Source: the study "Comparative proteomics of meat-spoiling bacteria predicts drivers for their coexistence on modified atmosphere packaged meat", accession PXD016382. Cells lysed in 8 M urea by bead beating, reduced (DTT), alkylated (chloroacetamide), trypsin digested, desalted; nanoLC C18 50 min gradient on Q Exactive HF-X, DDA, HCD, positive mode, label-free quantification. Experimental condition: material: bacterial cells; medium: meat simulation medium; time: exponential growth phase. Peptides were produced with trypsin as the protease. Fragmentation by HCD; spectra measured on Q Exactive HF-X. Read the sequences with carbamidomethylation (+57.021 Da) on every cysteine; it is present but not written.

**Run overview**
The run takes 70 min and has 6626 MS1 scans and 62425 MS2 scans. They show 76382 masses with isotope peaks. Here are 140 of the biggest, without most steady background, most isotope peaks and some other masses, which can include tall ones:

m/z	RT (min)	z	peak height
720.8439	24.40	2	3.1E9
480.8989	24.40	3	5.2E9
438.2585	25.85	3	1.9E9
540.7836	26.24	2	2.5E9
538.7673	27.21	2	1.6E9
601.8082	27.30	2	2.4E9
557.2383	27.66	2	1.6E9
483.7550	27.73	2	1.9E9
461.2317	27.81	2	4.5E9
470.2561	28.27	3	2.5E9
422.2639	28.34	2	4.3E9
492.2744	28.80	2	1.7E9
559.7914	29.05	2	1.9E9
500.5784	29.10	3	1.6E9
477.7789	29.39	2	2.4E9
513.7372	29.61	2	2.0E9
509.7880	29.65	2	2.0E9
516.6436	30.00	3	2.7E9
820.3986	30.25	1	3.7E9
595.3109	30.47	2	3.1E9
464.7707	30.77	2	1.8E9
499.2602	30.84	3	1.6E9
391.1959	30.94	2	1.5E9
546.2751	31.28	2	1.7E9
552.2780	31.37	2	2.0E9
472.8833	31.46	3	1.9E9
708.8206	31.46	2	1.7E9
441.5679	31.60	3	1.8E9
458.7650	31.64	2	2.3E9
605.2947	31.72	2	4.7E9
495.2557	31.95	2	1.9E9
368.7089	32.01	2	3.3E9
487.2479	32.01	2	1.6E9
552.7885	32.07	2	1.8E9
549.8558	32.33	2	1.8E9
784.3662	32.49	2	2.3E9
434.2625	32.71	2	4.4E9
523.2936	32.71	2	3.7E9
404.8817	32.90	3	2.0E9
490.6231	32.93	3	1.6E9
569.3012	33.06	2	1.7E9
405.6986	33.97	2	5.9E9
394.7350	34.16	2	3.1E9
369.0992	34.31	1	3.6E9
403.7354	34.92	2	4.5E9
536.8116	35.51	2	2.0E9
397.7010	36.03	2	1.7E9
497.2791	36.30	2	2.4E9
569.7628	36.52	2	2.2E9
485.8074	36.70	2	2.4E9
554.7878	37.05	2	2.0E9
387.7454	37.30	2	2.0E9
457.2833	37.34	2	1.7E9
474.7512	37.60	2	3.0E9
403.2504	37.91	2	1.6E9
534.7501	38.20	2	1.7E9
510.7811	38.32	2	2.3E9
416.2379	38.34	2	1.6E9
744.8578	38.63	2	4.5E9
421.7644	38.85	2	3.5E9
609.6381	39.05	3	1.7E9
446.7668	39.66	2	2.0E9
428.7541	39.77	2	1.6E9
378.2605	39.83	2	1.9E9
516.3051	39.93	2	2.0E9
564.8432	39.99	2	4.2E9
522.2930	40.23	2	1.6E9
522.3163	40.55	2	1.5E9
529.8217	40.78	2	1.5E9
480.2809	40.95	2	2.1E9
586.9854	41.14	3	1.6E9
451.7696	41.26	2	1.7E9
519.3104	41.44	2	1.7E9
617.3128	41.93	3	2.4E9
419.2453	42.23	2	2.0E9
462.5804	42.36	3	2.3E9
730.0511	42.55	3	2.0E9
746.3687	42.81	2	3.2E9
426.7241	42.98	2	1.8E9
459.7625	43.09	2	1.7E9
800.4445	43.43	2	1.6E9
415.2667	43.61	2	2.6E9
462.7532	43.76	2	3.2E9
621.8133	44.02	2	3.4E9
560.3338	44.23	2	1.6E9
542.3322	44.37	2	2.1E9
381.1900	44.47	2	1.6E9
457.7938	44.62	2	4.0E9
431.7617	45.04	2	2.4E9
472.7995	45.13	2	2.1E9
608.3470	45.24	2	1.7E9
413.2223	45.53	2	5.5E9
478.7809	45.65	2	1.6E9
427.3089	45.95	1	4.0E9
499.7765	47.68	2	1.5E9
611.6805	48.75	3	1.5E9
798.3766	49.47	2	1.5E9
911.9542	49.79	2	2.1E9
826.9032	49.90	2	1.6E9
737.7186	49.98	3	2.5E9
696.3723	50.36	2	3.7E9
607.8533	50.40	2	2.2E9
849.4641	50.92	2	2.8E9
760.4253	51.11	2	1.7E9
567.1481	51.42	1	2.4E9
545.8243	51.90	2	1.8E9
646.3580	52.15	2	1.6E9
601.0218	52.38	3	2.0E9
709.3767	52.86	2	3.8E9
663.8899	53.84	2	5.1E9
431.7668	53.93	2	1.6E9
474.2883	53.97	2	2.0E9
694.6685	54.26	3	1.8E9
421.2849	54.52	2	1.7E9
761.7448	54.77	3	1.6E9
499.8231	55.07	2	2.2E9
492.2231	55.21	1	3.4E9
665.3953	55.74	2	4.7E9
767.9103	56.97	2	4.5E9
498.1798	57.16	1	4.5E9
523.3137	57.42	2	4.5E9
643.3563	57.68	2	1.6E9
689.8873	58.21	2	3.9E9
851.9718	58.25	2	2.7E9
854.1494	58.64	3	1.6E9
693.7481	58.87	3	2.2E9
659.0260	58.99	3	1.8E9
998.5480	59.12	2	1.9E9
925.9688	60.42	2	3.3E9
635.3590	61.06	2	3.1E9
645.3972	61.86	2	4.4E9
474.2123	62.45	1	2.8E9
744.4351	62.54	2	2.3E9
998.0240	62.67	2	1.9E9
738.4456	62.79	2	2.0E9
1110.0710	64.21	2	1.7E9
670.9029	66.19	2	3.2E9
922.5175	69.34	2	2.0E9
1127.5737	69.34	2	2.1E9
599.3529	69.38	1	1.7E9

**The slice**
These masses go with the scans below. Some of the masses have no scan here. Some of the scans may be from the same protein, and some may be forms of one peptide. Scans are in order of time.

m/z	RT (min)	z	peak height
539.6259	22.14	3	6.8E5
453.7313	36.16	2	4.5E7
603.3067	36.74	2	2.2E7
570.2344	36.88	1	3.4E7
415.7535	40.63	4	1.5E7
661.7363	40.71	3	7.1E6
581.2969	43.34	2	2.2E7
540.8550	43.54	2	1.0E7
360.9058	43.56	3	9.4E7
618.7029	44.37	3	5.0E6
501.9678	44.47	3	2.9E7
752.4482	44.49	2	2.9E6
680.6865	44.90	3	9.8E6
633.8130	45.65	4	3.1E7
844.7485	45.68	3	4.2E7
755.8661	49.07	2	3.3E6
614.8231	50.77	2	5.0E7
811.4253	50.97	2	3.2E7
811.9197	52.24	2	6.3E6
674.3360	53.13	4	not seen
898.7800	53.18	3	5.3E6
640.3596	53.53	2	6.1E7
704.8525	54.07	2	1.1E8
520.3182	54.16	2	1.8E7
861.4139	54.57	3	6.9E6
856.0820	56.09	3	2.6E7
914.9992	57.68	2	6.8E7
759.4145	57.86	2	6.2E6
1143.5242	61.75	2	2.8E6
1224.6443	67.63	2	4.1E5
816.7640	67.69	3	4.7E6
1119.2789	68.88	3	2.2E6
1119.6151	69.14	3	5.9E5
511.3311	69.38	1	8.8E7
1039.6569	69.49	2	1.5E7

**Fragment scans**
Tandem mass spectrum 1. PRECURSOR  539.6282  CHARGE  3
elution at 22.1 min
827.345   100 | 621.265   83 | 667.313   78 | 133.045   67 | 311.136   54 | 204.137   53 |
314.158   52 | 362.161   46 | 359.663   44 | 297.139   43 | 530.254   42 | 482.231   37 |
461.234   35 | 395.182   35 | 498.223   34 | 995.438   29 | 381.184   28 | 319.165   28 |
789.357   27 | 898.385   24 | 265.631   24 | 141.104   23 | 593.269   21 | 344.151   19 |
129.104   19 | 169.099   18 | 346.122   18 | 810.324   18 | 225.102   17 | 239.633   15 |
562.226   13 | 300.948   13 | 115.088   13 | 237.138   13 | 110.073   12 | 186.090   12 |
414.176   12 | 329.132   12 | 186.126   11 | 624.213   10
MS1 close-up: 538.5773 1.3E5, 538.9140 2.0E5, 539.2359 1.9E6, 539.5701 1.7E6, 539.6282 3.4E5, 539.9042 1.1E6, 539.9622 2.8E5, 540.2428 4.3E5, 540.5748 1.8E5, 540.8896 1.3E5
Peaks accounted for: none
Likeliest peptide: none found

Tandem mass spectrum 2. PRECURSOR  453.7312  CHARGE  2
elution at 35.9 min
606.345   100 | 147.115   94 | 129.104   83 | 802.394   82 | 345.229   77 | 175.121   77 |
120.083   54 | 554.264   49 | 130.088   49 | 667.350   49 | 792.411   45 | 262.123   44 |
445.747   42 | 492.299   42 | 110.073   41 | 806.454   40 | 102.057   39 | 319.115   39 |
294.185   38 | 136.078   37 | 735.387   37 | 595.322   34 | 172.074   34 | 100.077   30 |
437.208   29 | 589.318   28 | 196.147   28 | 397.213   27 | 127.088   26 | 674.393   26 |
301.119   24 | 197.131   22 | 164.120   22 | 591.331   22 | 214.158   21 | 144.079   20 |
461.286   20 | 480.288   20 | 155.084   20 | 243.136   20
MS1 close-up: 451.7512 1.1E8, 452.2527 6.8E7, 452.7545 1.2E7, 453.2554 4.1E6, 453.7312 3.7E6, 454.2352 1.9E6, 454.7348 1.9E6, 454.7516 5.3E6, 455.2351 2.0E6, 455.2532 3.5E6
Peaks accounted for:
y1 175.121
y3 345.229
y4 492.299
y5 606.345
y6 735.387
y7 792.411
b2 172.074
b3 301.119
y5-NH3 589.318
a2 144.079
immonium E 102.057
immonium F 120.083
Likeliest peptide: NGENFGIR (prob. 99%)

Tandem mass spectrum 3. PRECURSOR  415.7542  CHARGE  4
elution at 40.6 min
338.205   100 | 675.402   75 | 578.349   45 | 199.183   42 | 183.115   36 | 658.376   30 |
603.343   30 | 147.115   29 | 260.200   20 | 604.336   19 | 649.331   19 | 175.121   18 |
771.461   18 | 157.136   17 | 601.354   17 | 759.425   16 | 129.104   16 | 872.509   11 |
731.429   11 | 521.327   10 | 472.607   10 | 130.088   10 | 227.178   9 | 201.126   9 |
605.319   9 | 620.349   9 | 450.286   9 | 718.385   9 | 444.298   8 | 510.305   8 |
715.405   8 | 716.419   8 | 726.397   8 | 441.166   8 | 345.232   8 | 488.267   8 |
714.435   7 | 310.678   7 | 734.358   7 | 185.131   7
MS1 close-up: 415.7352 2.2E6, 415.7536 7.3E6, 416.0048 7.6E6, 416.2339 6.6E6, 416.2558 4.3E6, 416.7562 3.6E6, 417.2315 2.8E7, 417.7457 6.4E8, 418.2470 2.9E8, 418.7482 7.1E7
Peaks accounted for:
y1 175.121
y3 450.286
y4 521.327
y5 578.349
y6 675.402
y6^2+ 338.205
b2 227.178
b6 714.435
y6-NH3 658.376
y7-NH3 759.425
a2 199.183
int IA-CO 157.136
int IA 185.131
int ARPY 488.267
Likeliest peptide: IIARPYLGTPGAFKR (prob. 98%)

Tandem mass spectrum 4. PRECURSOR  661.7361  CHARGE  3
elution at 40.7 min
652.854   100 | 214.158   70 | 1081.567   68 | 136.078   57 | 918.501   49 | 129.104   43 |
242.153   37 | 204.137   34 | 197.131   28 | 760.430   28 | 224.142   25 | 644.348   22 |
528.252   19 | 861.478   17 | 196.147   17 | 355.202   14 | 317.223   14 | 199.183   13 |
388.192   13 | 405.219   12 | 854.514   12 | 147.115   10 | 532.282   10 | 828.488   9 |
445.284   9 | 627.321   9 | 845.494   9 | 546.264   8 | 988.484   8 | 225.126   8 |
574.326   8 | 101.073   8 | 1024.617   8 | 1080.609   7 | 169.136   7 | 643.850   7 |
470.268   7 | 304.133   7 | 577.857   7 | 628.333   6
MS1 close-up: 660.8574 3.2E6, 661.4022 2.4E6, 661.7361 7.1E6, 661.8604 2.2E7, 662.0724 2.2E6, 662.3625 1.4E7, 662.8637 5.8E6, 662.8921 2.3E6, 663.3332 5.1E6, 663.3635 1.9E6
Peaks accounted for:
y1 147.115
y8 845.494
y11^2+ 577.857
b8 828.488
b10 1024.617
y1-H2O 129.104
Likeliest peptide: KVVETGITPVINTGIANKK picked at isotope +1 (prob. 60%); another sequence or form (prob. 40%)

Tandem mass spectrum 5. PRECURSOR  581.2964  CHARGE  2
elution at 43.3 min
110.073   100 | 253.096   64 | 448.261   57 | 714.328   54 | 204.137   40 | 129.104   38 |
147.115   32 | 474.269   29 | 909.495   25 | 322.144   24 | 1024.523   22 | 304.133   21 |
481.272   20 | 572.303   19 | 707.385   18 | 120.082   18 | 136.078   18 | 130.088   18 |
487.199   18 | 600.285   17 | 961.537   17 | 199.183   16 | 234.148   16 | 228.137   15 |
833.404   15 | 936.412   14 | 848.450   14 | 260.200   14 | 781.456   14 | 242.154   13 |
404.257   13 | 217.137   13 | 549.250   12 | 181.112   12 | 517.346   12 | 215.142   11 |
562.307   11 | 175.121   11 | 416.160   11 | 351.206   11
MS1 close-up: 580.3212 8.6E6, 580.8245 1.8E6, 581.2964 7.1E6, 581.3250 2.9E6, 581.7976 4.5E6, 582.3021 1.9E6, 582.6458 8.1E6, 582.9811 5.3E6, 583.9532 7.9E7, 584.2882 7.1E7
Peaks accounted for:
y1 147.115
y2 204.137
y3 351.206
y4 448.261
y5 562.307
y8 909.495
y9 1024.523
b2 253.096
b3 416.160
b4 487.199
b5 600.285
b6 714.328
y1-H2O 129.104
y1-NH3 130.088
int LN 228.137
immonium H 110.073
immonium F 120.082
immonium Y 136.078
Likeliest peptide: HDYALNPFGK (prob. 99%)

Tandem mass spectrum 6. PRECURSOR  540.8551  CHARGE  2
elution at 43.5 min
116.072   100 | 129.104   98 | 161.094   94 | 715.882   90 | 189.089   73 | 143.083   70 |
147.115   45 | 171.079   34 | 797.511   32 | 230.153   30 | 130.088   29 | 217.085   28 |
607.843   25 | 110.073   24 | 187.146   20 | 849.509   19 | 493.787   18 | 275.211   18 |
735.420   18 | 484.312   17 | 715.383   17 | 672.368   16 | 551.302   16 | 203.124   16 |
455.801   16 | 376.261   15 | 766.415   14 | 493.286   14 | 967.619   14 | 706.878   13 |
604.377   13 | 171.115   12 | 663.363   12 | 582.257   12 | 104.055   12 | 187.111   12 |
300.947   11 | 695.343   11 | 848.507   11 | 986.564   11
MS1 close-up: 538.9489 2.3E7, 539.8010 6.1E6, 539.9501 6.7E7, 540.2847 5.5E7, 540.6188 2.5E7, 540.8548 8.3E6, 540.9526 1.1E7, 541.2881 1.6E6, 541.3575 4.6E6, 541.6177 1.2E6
Peaks accounted for:
y1 147.115
y7 797.511
y8^2+ 455.801
y9 967.619
y9^2+ 484.312
b2 171.115
y1-H2O 129.104
y1-NH3 130.088
Likeliest peptide: LGLGNIRPLK (prob. 90%)

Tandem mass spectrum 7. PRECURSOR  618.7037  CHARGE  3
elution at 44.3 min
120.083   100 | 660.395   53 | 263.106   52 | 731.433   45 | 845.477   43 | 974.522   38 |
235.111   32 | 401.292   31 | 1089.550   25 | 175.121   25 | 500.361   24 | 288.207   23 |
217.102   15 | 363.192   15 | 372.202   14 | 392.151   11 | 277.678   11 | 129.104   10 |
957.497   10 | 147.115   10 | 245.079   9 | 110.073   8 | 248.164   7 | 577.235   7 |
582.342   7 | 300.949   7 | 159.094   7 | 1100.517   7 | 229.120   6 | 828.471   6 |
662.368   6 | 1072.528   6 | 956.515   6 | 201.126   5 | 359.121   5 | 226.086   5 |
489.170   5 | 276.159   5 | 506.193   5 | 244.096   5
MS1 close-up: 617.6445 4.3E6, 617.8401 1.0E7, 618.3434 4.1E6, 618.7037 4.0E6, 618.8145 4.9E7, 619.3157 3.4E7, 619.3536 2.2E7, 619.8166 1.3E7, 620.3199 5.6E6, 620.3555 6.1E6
Peaks accounted for: none
Likeliest peptide: unidentified

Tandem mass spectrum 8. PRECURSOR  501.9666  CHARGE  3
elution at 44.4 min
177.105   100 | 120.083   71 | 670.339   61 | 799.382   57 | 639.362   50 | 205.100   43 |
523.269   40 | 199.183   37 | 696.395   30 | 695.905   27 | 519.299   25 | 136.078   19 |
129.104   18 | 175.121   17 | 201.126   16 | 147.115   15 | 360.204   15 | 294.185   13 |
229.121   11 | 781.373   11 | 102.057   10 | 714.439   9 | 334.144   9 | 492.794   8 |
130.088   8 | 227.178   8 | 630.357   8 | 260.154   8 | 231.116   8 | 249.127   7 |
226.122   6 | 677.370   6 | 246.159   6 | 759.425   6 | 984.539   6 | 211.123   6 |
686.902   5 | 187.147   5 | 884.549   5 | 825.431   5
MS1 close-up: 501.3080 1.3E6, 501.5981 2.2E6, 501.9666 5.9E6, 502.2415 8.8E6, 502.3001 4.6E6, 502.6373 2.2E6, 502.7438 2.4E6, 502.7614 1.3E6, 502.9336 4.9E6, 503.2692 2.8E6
Relative to scan 3, the neutral mass is about 156.11 Da lighter. Recurring here: scan 3's b2 and b6. Moved by the same mass, divided by the ion's charge: scan 3's y3 to 294.185 (y2 here), y6 to 519.299 (y5 here), y6^2+ to 260.154 (y5^2+ here).
Peaks accounted for:
y1 147.115
y2 294.185
y5 519.299
y5^2+ 260.154
y7 677.370
y12^2+ 639.362
y13^2+ 695.905
b2 227.178
b6 714.439
b8 884.549
y1-H2O 129.104
y1-NH3 130.088
y12-H2O^2+ 630.357
y13-H2O^2+ 686.902
a2 199.183
int PGA 226.122
immonium F 120.083
immonium Y 136.078
Likeliest peptide: IIARPYLGTPGAFK (prob. 99%)
Probably co-isolated: GFEFYNAR (2+, m/z 502.24): y1 175.121, b2 205.100, y2 246.159, b3 334.144, y3 360.204, y4 523.269, y5 670.339, y6 799.382

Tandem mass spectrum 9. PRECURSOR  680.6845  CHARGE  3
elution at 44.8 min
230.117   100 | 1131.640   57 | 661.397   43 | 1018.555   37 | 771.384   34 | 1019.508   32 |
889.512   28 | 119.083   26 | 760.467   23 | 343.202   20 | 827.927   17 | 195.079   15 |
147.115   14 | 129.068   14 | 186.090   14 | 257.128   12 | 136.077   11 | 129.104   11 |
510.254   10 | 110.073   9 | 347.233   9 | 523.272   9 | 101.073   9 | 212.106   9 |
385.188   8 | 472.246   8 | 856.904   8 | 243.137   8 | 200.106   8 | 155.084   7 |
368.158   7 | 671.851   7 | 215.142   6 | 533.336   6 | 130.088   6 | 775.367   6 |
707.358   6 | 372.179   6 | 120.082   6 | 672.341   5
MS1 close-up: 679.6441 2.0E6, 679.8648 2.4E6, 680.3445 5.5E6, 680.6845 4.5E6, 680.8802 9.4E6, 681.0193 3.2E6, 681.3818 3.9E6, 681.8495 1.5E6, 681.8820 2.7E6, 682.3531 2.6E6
Peaks accounted for:
y1 147.115
y8 1019.508
y8^2+ 510.254
y12^2+ 707.358
y14^2+ 771.384
y15^2+ 827.927
b2 129.068
b3 200.106
b4 257.128
b5 385.188
y1-H2O 129.104
y1-NH3 130.088
b5-NH3 368.158
a2 101.073
int GAG 186.090
int AGT-H2O 212.106
int AGT 230.117
immonium H 110.073
immonium F 120.082
Likeliest peptide: AGAGQIGAGTVHPPIECFEK picked at isotope +1 (prob. 90%)

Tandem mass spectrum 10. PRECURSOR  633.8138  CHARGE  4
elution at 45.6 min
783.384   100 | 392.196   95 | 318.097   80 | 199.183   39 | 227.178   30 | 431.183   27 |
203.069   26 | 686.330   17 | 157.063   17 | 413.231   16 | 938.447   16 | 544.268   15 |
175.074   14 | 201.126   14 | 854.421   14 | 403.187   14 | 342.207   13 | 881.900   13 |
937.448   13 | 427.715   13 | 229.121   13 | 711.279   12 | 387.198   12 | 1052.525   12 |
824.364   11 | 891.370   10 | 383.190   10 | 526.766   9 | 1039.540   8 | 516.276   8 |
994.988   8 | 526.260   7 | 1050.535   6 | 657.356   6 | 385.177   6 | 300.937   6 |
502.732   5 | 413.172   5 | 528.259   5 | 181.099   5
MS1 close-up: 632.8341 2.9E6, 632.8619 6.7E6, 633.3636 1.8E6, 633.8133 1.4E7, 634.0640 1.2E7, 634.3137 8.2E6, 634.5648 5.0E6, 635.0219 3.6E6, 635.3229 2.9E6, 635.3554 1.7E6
Peaks accounted for:
y3 413.231
y4 528.259
y6 686.330
y7 783.384
y7^2+ 392.196
y8 854.421
y8^2+ 427.715
y10 1052.525
y10^2+ 526.766
y17^2+ 881.900
y18^2+ 938.447
y19^2+ 994.988
b2 203.069
b3 318.097
b4 431.183
b5 544.268
b6 657.356
y7-H2O^2+ 383.190
b4-H2O 413.172
b5-H2O 526.260
b10-H2O 1039.540
a2 175.074
a4 403.187
a5 516.276
int LL-CO 199.183
int DL-CO 201.126
int LL 227.178
int DL 229.121
int DLL 342.207
int DPTA 385.177
Likeliest peptide: SDDLLLITADHGNDPTAPGTDHTR (prob. 99%)

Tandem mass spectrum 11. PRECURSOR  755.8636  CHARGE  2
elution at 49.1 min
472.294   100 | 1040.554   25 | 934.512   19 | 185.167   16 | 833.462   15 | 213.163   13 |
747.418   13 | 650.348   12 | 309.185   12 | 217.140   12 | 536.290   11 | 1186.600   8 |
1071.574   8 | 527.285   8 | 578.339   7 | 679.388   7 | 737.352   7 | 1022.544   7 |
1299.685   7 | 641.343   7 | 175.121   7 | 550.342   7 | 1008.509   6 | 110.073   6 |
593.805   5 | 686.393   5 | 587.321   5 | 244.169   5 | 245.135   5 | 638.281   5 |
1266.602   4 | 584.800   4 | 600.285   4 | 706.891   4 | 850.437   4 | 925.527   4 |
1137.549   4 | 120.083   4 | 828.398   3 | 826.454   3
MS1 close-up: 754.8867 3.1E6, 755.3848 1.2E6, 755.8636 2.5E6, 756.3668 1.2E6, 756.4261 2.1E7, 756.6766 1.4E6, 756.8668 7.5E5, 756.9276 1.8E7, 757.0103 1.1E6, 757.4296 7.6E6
Peaks accounted for:
y1 175.121
y5 638.281
y6 737.352
y7 850.437
y9 1008.509
y10 1137.549
y11 1266.602
b2 245.135
a2 217.140
Likeliest peptide: MIEEGTIVTAMCR (prob. 90%)
Probably co-isolated: VILDHTFVDPSLR (2+, m/z 756.43): b2 213.163, y4 472.294, b5 578.339, y5 587.321, b6 679.388, y6 686.393, b7 826.454, y7 833.462, b8 925.527, y8 934.512, b9 1040.554, y9 1071.574, y10 1186.600, y11 1299.685

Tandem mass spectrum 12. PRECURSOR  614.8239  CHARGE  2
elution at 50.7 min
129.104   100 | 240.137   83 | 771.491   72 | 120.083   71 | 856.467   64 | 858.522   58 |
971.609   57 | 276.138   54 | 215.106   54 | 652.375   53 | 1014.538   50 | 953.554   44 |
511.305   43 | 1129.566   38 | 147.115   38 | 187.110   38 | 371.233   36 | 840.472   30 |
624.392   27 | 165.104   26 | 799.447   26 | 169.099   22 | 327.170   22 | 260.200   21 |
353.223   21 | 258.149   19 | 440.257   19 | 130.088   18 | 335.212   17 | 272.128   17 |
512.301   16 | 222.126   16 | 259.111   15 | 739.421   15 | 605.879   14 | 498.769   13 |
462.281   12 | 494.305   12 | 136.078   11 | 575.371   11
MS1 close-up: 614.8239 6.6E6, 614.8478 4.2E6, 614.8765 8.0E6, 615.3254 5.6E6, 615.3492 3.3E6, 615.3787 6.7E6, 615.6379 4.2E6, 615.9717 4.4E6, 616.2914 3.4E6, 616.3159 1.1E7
Peaks accounted for:
y1 147.115
y2 260.200
y4 494.305
y6 652.375
y7 799.447
y8 856.467
y10 1014.538
y11 1129.566
b2 215.106
b3 272.128
y1-H2O 129.104
y1-NH3 130.088
y10-H2O^2+ 498.769
a2 187.110
immonium F 120.083
Likeliest peptide: VDGTGFGTSFLK (prob. 99%)
Probably co-isolated: FQLTDIPAAPR (2+, m/z 614.85): b2 276.138, y5 511.305, y6 624.392, y7 739.421, y8 840.472, y9 953.554

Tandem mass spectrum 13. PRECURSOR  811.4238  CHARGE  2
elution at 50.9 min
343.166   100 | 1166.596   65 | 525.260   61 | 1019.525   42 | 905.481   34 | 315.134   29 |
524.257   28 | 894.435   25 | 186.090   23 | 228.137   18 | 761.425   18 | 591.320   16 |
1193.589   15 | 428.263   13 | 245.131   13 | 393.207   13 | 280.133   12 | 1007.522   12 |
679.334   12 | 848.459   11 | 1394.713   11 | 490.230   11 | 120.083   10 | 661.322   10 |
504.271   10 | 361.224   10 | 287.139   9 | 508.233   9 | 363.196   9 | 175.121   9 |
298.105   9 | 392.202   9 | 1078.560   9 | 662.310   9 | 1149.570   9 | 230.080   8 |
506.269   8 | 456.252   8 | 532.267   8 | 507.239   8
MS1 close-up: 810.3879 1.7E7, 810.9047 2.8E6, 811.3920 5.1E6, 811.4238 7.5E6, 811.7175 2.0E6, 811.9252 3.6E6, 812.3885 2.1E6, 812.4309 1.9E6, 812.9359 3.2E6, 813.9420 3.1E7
Peaks accounted for:
y1 175.121
y3 361.224
y5 591.320
y7 761.425
y8 848.459
y9 905.481
y10 1019.525
y11 1166.596
y13 1394.713
b2 228.137
b3 343.166
b4 456.252
y11-NH3 1149.570
int ND 230.080
immonium F 120.083
Likeliest peptide: INDIFNGSGITESVR (prob. 99%)

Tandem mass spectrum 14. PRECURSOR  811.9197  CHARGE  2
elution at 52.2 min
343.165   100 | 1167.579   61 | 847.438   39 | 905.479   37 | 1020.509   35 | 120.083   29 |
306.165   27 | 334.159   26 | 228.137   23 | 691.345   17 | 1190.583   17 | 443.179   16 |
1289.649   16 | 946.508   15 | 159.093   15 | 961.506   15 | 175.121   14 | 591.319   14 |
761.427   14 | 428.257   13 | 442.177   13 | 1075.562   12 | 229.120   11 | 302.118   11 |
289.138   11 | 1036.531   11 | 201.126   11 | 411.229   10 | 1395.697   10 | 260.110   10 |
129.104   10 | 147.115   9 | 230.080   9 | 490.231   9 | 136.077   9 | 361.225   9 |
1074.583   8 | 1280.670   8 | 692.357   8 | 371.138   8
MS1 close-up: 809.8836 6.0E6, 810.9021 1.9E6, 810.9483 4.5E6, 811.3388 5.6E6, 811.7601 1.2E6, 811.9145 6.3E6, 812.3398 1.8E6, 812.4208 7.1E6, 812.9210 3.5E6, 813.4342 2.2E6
Against scan 13, this peptide measures about 0.99 Da heavier. Shared peaks include that scan's b2, b3, y1, y3, y5, y7 and y9. Moved by the same mass: scan 13's y10 to 1020.509, y11 to 1167.579, y13 to 1395.697.
Peaks accounted for:
y1 175.121
y3 361.225
y5 591.319
y7 761.427
y9 905.479
y10 1020.509
y11 1167.579
y12 1280.670
y13 1395.697
b2 228.137
b3 343.165
int DI-CO 201.126
int DI 229.120
int ND 230.080
immonium F 120.083
Likeliest peptide: INDIFN(+0.98)GSGITESVR (prob. 99%)

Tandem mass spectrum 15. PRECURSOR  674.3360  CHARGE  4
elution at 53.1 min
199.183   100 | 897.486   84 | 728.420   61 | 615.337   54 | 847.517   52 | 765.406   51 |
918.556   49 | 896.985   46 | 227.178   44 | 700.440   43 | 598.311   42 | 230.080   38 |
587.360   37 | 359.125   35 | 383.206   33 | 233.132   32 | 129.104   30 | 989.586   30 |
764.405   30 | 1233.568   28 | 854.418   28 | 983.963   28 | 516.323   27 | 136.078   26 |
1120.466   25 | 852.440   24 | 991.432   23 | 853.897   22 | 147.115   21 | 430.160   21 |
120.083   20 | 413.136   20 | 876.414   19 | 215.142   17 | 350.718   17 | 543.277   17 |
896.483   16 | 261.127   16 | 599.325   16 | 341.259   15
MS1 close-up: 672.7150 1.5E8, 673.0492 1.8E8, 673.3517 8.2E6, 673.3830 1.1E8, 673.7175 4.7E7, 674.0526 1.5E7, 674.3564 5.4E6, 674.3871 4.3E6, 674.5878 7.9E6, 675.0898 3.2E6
Peaks accounted for:
y1 147.115
y4 543.277
y7 876.414
y8 991.432
y10 1233.568
y15^2+ 853.897
y17^2+ 983.963
b3 341.259
b5 615.337
b6 728.420
b15^2+ 852.440
y1-H2O 129.104
y2-NH3 261.127
b5-NH3 598.311
immonium F 120.083
immonium Y 136.078
Likeliest peptide: KIVCNLPYSGTEVLEDFGEHQMK (prob. 90%)
Probably co-isolated: DNEAAFLAGVAAAK (2+, m/z 674.36): b2 230.080, b3 359.125, b4 430.160, y6 516.323, y7 587.360, y8 700.440, y9 847.517, y10 918.556, y11 989.586

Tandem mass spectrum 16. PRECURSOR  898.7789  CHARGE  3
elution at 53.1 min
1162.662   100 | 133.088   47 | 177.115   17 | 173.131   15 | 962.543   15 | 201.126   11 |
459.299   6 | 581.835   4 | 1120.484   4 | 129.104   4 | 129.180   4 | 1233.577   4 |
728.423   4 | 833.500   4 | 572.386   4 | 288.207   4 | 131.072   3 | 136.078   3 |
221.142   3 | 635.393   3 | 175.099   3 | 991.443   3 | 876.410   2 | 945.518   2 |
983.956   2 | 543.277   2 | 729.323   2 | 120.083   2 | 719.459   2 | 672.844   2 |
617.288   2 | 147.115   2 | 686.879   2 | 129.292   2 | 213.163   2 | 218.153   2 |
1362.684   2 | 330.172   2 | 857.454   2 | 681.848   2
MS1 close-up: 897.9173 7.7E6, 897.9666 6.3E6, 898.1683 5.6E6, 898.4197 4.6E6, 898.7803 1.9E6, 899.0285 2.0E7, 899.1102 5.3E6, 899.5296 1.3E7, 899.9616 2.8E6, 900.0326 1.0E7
The same neutral mass as scan 15, in a different charge state and at about the same time. Shared peaks include scan 15's b6, y1, y4, y7, y8, y10 and y17^2+.
Peaks accounted for:
y1 147.115
y4 543.277
y7 876.410
y8 991.443
y9 1120.484
y10 1233.577
y10^2+ 617.288
y17^2+ 983.956
b6 728.423
b12 1362.684
b12^2+ 681.848
y1-H2O 129.104
b12-H2O^2+ 672.844
immonium F 120.083
immonium Y 136.078
Likeliest peptide: KIVCNLPYSGTEVLEDFGEHQMK (prob. 90%)

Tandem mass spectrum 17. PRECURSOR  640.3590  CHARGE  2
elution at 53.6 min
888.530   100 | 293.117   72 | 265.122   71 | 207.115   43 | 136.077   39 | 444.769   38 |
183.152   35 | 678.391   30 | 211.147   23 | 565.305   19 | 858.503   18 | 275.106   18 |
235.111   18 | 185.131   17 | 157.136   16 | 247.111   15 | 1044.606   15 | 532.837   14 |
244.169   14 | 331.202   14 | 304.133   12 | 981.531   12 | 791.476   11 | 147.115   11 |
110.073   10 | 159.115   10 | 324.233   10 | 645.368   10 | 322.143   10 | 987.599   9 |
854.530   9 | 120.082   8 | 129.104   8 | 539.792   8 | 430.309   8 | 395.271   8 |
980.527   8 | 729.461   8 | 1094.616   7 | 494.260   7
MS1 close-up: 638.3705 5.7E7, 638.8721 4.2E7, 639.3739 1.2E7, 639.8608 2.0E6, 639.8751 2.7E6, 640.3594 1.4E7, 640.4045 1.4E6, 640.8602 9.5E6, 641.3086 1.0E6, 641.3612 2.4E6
Peaks accounted for:
y1 147.115
y2 244.169
y3 331.202
y5 565.305
y6 678.391
y7 791.476
y8 888.530
y8^2+ 444.769
y9 987.599
b2 293.117
y1-H2O 129.104
b2-H2O 275.106
a2 265.122
int LA-CO 157.136
int PL-CO 183.152
int LA 185.131
int PL 211.147
int PLL 324.233
int PLLA 395.271
int PLLAYS 645.368
immonium Y 136.077
Likeliest peptide: EYVPLLAYSPK (prob. 99%)
Probably co-isolated: AYSVEEAVALVK (2+, m/z 639.86): b2 235.111, b3 322.143, y4 430.309, y7 729.461, y8 858.503, y10 1044.606

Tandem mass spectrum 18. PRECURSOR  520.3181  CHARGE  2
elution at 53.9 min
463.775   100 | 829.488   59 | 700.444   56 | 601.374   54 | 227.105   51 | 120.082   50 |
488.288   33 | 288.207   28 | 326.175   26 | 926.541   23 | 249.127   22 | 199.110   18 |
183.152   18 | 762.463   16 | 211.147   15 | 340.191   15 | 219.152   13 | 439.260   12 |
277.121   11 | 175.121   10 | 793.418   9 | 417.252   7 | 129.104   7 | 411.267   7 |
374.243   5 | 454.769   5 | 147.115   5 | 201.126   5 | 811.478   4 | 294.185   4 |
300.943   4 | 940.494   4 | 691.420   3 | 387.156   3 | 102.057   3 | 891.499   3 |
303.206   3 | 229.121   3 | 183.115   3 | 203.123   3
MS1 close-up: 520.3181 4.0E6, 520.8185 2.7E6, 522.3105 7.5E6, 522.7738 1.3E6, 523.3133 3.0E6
Peaks accounted for:
y1 175.121
y2 288.207
y3 417.252
y4 488.288
y5 601.374
y6 700.444
y7 829.488
y8 926.541
y8^2+ 463.775
b2 211.147
b3 340.191
b4 439.260
y7-H2O 811.478
y8-H2O^2+ 454.769
a2 183.152
a4 411.267
int PE-CO 199.110
int EV-CO 201.126
int PE 227.105
int EV 229.121
int PEV 326.175
immonium E 102.057
Likeliest peptide: LPEVLAELR (prob. 99%)

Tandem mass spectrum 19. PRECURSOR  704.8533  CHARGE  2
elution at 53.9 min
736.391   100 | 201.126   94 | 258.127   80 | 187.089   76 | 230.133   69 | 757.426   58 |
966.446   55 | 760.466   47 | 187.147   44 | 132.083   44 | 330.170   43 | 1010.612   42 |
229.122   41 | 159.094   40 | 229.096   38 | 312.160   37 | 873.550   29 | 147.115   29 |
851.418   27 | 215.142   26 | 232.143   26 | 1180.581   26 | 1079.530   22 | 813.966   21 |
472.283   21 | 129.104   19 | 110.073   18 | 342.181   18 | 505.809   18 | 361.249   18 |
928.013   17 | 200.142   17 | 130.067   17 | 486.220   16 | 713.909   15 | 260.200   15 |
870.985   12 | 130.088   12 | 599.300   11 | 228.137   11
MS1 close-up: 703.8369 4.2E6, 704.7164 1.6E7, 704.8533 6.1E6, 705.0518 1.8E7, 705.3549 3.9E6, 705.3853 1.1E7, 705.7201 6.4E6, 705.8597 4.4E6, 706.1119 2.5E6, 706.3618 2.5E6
Peaks accounted for:
y2 232.143
y6 736.391
y7 851.418
y8 966.446
y9 1079.530
y10 1180.581
b2 229.122
b3 330.170
b3-H2O 312.160
a2 201.126
Likeliest peptide: DITLDDPYMIGR (prob. 99%)
Probably co-isolated: AWNNLSSDTIHIGQTLTIK (3+, m/z 704.72): y1 147.115, b2 258.127, y2 260.200, y3 361.249, b5 599.300, y7 760.466, y8 873.550, y9 1010.612

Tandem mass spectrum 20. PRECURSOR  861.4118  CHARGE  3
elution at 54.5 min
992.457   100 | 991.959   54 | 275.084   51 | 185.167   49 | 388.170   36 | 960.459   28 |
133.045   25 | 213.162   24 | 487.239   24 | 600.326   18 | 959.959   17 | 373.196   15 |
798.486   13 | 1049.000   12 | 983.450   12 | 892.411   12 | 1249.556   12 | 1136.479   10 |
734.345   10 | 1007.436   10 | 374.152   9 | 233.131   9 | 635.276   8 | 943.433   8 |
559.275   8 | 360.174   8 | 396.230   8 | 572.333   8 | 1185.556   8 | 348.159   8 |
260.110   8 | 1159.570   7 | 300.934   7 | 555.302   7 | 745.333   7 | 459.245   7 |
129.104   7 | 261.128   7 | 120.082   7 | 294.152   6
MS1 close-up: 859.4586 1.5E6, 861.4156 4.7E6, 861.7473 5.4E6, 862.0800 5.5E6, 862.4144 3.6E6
Peaks accounted for:
y2 294.152
y4 559.275
y6 745.333
y7 892.411
y8 1007.436
y9 1136.479
y10 1249.556
y16^2+ 943.433
y17^2+ 991.959
b2 213.162
b3 373.196
b4 487.239
b5 600.326
y1-H2O 129.104
y17-CH4SO^2+ 959.959
y17-NH3^2+ 983.450
a2 185.167
a4 459.245
a5 572.333
int PY-CO 233.131
int VC 260.110
int PY 261.128
int CN 275.084
int PYS 348.159
int VCN 374.152
int CNL 388.170
int PYSGTE 635.276
immonium F 120.082
immonium C(cam) 133.045
y17-CH4SO^2+ 13C 960.459
y17^2+ 13C 992.457
Likeliest peptide: IVCNLPYSGTEVLEDFGEHQM(+15.99)K (prob. 99%)

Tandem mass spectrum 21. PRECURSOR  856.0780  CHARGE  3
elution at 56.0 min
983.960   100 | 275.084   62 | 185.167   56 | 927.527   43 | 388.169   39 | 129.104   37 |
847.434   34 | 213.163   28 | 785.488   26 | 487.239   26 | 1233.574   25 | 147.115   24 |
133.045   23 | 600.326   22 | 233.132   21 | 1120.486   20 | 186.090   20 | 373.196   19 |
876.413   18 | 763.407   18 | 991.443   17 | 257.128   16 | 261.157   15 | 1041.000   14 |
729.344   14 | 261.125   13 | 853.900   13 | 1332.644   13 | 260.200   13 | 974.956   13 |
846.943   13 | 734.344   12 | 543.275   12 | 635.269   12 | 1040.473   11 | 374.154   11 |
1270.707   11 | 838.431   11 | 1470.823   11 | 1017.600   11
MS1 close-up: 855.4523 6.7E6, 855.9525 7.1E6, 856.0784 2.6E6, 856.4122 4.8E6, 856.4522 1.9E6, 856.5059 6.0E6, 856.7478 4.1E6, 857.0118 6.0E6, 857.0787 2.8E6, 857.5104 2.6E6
Against scan 20, the neutral mass is about 16.00 Da lighter. The peaks in common include that scan's b2, b3, b4 and b5. Shifted by that mass: that scan's y4 to 543.275, y6 to 729.344, y7 to 876.413, y8 to 991.443, y9 to 1120.486.
Peaks accounted for:
y1 147.115
y4 543.275
y6 729.344
y7 876.413
y8 991.443
y9 1120.486
y10 1233.574
y11 1332.644
y15^2+ 853.900
y17^2+ 983.960
b2 213.163
b3 373.196
b4 487.239
b5 600.326
y1-H2O 129.104
y17-H2O^2+ 974.956
a2 185.167
int PY-CO 233.132
int PY 261.125
int CN 275.084
int VCN 374.154
int CNL 388.169
immonium C(cam) 133.045
Likeliest peptide: IVCNLPYSGTEVLEDFGEHQMK (prob. 99%)
Probably co-isolated: KLSLTEIPVIDEINK (2+, m/z 856.51): y2 261.157, b7 785.488, y8 927.527, y11 1270.707, y13 1470.823

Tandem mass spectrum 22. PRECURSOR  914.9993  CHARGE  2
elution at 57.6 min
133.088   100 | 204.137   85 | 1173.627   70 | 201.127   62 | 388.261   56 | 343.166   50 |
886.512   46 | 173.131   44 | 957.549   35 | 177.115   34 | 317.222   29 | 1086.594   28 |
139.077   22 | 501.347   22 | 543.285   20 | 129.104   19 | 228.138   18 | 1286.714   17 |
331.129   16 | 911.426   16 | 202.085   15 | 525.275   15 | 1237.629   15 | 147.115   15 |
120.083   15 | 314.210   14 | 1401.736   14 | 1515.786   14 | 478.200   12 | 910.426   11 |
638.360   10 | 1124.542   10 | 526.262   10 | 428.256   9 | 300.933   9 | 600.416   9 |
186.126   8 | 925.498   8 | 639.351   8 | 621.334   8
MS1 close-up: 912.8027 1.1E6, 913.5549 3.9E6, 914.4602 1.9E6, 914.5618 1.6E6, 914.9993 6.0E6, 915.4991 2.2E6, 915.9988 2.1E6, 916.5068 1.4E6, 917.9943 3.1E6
Peaks accounted for:
y1 147.115
y2 204.137
y3 317.222
y4 388.261
y5 501.347
y6 600.416
y9 886.512
y10 957.549
y11 1086.594
y12 1173.627
y13 1286.714
y14 1401.736
y15 1515.786
b2 201.127
b3 314.210
b4 428.256
b5 543.285
y1-H2O 129.104
y2-H2O 186.126
b5-H2O 525.275
b5-NH3 526.262
b6-H2O 638.360
a2 173.131
int LN 228.138
int LND 343.166
Likeliest peptide: TVLNDLSEAGNDVIAIGK (prob. 99%)

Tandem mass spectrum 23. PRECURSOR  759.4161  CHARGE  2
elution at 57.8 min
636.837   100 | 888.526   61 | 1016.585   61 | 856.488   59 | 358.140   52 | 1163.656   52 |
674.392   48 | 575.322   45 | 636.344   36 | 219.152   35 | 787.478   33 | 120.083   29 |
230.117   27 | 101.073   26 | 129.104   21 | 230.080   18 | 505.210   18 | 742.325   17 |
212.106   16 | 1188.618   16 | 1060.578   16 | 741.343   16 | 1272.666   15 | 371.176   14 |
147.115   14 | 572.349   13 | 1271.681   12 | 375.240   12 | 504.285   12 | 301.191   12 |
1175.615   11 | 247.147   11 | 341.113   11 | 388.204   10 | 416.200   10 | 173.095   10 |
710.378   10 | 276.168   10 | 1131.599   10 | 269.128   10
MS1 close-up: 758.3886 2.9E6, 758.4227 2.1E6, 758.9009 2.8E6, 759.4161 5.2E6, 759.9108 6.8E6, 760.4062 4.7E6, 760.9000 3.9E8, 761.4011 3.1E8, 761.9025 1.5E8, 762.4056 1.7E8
Peaks accounted for:
y1 147.115
y7 856.488
y9 1060.578
y11 1271.681
y11^2+ 636.344
b2 247.147
y1-H2O 129.104
a2 219.152
int PNG 269.128
int FPNG 416.200
int PQELLE 710.378
immonium Q 101.073
immonium F 120.083
Likeliest peptide: VFPNGFPQELLEK (prob. 90%)

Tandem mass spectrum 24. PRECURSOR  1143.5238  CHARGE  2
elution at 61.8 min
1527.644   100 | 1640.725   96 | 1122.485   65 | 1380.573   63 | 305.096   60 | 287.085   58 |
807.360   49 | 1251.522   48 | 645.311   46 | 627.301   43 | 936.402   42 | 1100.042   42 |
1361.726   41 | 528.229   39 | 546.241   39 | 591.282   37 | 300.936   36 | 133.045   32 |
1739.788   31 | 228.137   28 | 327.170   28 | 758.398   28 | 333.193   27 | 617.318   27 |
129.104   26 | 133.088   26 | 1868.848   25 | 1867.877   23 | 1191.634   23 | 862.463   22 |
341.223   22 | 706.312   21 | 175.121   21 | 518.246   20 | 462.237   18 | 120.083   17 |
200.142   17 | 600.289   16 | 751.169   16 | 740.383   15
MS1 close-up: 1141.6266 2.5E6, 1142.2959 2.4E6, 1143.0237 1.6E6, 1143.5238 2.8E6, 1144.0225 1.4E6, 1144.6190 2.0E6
Peaks accounted for:
y1 175.121
y3 333.193
y4 462.237
y5 591.282
y6 706.312
y7 807.360
y8 936.402
y9 1122.485
y10 1251.522
y11 1380.573
y12 1527.644
y13 1640.725
y14 1739.788
b3 305.096
b6 546.241
b7 645.311
b8 758.398
b3-H2O 287.085
b6-H2O 528.229
b7-H2O 627.301
b8-H2O 740.383
a6 518.246
a7 617.318
int GAV 228.137
int IGAV 341.223
immonium F 120.083
immonium C(cam) 133.045
Likeliest peptide: GSCIGAVLFEEWETDEESAR picked at isotope +1 (prob. 99%)

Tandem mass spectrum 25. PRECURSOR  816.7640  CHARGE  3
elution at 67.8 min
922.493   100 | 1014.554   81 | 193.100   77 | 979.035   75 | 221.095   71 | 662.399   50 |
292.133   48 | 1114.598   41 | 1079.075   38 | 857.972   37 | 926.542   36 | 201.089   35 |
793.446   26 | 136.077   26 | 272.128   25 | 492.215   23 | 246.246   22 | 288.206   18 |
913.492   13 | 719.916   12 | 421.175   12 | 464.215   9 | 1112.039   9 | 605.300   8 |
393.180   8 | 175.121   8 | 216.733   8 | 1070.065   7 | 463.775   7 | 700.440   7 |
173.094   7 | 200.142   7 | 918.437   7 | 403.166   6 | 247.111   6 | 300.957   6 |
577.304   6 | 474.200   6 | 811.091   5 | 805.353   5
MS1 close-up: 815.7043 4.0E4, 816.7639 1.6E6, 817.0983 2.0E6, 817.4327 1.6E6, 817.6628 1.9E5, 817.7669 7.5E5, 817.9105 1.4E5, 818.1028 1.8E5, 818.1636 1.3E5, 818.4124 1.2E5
Against scan 18, this peptide measures about 1408.65 Da heavier. Recurring here: scan 18's y1, y2, y6, y8 and y8^2+.
Peaks accounted for:
y1 175.121
y2 288.206
y6 700.440
y8 926.542
y8^2+ 463.775
y11^2+ 662.399
y12^2+ 719.916
y13^2+ 793.446
y14^2+ 857.972
y15^2+ 922.493
y16^2+ 979.035
y17^2+ 1014.554
y18^2+ 1079.075
y19^2+ 1114.598
b2 221.095
b3 292.133
b4 421.175
b5 492.215
b6 605.300
y15-H2O^2+ 913.492
y18-H2O^2+ 1070.065
b4-H2O 403.166
b5-H2O 474.200
a2 193.100
a4 393.180
a6 577.304
precursor-NH3^3+ 811.091
int AE-CO 173.094
int AE 201.089
int AEA 272.128
immonium Y 136.077
Likeliest peptide: GYAEAIEEFDQRLPEVLAELR (prob. 99%)

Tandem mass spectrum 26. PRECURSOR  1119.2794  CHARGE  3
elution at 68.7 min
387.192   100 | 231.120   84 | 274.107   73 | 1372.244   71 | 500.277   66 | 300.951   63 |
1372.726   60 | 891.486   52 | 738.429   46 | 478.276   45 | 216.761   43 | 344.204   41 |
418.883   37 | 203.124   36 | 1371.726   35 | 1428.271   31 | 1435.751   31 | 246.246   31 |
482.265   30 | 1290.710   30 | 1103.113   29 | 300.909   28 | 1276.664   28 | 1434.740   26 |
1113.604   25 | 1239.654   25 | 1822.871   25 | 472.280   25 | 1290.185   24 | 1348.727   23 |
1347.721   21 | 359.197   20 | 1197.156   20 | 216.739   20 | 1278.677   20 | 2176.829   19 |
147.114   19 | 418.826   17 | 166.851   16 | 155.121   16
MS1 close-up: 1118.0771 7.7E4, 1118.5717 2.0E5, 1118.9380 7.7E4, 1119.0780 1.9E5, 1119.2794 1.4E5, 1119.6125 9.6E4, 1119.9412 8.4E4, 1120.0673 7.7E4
Peaks accounted for:
y1 147.114
y7 891.486
y19^2+ 1103.113
y22^2+ 1239.654
y23^2+ 1290.185
y24^2+ 1371.726
y25^2+ 1428.271
b3 274.107
b4 387.192
b5 500.277
b5-H2O 482.265
a4 359.197
a5 472.280
Likeliest peptide: TGDLIIYTSADPVLQIAAHEEIIPLEELYK picked at isotope +1 (prob. 90%)

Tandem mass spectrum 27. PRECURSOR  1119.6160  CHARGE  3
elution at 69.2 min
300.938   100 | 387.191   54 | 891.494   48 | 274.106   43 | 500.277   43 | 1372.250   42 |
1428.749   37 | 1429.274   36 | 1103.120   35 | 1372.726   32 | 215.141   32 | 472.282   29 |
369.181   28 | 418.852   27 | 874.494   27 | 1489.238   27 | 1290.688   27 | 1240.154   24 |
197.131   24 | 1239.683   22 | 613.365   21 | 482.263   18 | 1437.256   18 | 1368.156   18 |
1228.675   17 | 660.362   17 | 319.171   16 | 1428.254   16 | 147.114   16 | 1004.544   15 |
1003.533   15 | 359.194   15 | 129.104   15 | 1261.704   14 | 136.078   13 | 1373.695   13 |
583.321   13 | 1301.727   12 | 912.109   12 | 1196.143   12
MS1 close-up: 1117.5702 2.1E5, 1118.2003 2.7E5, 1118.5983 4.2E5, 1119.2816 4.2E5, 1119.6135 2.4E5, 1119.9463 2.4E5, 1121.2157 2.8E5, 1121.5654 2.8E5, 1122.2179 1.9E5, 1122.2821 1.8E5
Peaks accounted for:
y1 147.114
y7 891.494
y19^2+ 1103.120
y21^2+ 1196.143
y22^2+ 1239.683
y25^2+ 1428.254
b3 274.106
b4 387.191
b5 500.277
b6 613.365
y1-H2O 129.104
y10-H2O 1228.675
b4-H2O 369.181
b5-H2O 482.263
a4 359.194
a5 472.282
immonium Y 136.078
y25^2+ 13C 1428.749
Likeliest peptide: TGDLIIYTSADPVLQIAAHEEIIPLEELYK picked at isotope +2 (prob. 90%)

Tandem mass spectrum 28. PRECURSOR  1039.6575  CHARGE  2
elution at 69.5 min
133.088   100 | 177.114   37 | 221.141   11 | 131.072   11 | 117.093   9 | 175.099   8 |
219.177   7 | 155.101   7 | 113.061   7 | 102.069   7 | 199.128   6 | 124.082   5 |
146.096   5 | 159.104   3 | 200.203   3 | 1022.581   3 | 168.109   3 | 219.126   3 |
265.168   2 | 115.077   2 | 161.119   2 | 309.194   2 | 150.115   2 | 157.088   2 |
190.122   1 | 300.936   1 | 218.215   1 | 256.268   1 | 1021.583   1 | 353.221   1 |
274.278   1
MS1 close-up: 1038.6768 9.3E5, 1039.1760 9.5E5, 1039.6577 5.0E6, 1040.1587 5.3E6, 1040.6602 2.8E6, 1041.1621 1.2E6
Peaks accounted for: none
Likeliest peptide: not identified

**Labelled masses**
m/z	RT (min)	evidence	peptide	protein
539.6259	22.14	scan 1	unknown	-
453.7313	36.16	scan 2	NGENFGIR	DUF1116 domain-containing protein (A0AAW9K2I0)
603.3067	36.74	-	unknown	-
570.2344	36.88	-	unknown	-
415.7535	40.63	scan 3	IIARPYLGTPGAFKR	deoB
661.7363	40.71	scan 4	KVVETGITPVINTGIANKK picked at isotope +1 (uncertain)	DUF1116 domain-containing protein (A0AAW9K2I0), if the peptide is right
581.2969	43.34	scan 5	HDYALNPFGK	deoB
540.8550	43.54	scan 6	LGLGNIRPLK	deoB
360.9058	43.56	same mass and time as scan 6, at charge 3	LGLGNIRPLK	deoB
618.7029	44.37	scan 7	unknown	-
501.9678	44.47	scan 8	IIARPYLGTPGAFK	deoB
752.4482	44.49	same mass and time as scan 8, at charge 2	IIARPYLGTPGAFK	deoB
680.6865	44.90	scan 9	AGAGQIGAGTVHPPIECFEK picked at isotope +1	DUF1116 domain-containing protein (A0AAW9K2I0)
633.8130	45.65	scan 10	SDDLLLITADHGNDPTAPGTDHTR	deoB
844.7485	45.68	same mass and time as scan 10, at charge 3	SDDLLLITADHGNDPTAPGTDHTR	deoB
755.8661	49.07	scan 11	MIEEGTIVTAMCR	DUF1116 domain-containing protein (A0AAW9K2I0)
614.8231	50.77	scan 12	VDGTGFGTSFLK	deoB
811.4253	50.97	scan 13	INDIFNGSGITESVR	deoB
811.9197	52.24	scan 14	INDIFN(+0.98)GSGITESVR	deoB
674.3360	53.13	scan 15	KIVCNLPYSGTEVLEDFGEHQMK	deoB
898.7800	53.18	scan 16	KIVCNLPYSGTEVLEDFGEHQMK	deoB
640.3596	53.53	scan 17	EYVPLLAYSPK	deoB
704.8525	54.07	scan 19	DITLDDPYMIGR	deoB
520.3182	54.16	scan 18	LPEVLAELR	deoB
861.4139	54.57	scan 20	IVCNLPYSGTEVLEDFGEHQM(+15.99)K	deoB
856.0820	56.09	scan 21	IVCNLPYSGTEVLEDFGEHQMK	deoB
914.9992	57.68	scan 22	TVLNDLSEAGNDVIAIGK	deoB
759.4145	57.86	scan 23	VFPNGFPQELLEK	deoB
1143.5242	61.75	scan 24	GSCIGAVLFEEWETDEESAR picked at isotope +1	DUF1116 domain-containing protein (A0AAW9K2I0)
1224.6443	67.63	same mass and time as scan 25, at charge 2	GYAEAIEEFDQRLPEVLAELR	deoB
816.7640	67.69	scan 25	GYAEAIEEFDQRLPEVLAELR	deoB
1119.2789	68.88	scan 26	TGDLIIYTSADPVLQIAAHEEIIPLEELYK picked at isotope +1	deoB
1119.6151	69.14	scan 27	TGDLIIYTSADPVLQIAAHEEIIPLEELYK picked at isotope +2	deoB
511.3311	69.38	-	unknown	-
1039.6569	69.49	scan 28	unknown	-

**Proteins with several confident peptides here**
- Scans 2, 9, 11 and 24: 4 peptides of DUF1116 domain-containing protein (RAK27_04675, A0AAW9K2I0). These scans cover residues 60-79, 246-266 and 388-407 of its 420 residues. Scan 4 may belong here too.
- Scans 3, 5, 6, 8, 10, 12, 13, 14, 15, 16, 17, 18, 19, 20, 21, 22, 23, 25, 26 and 27: 16 peptides of Phosphopentomutase (deoB, A0AAW9K3T7). These scans cover residues 50-59, 101-113, 121-173, 180-206, 211-253, 295-350 and 375-386 of its 389 residues.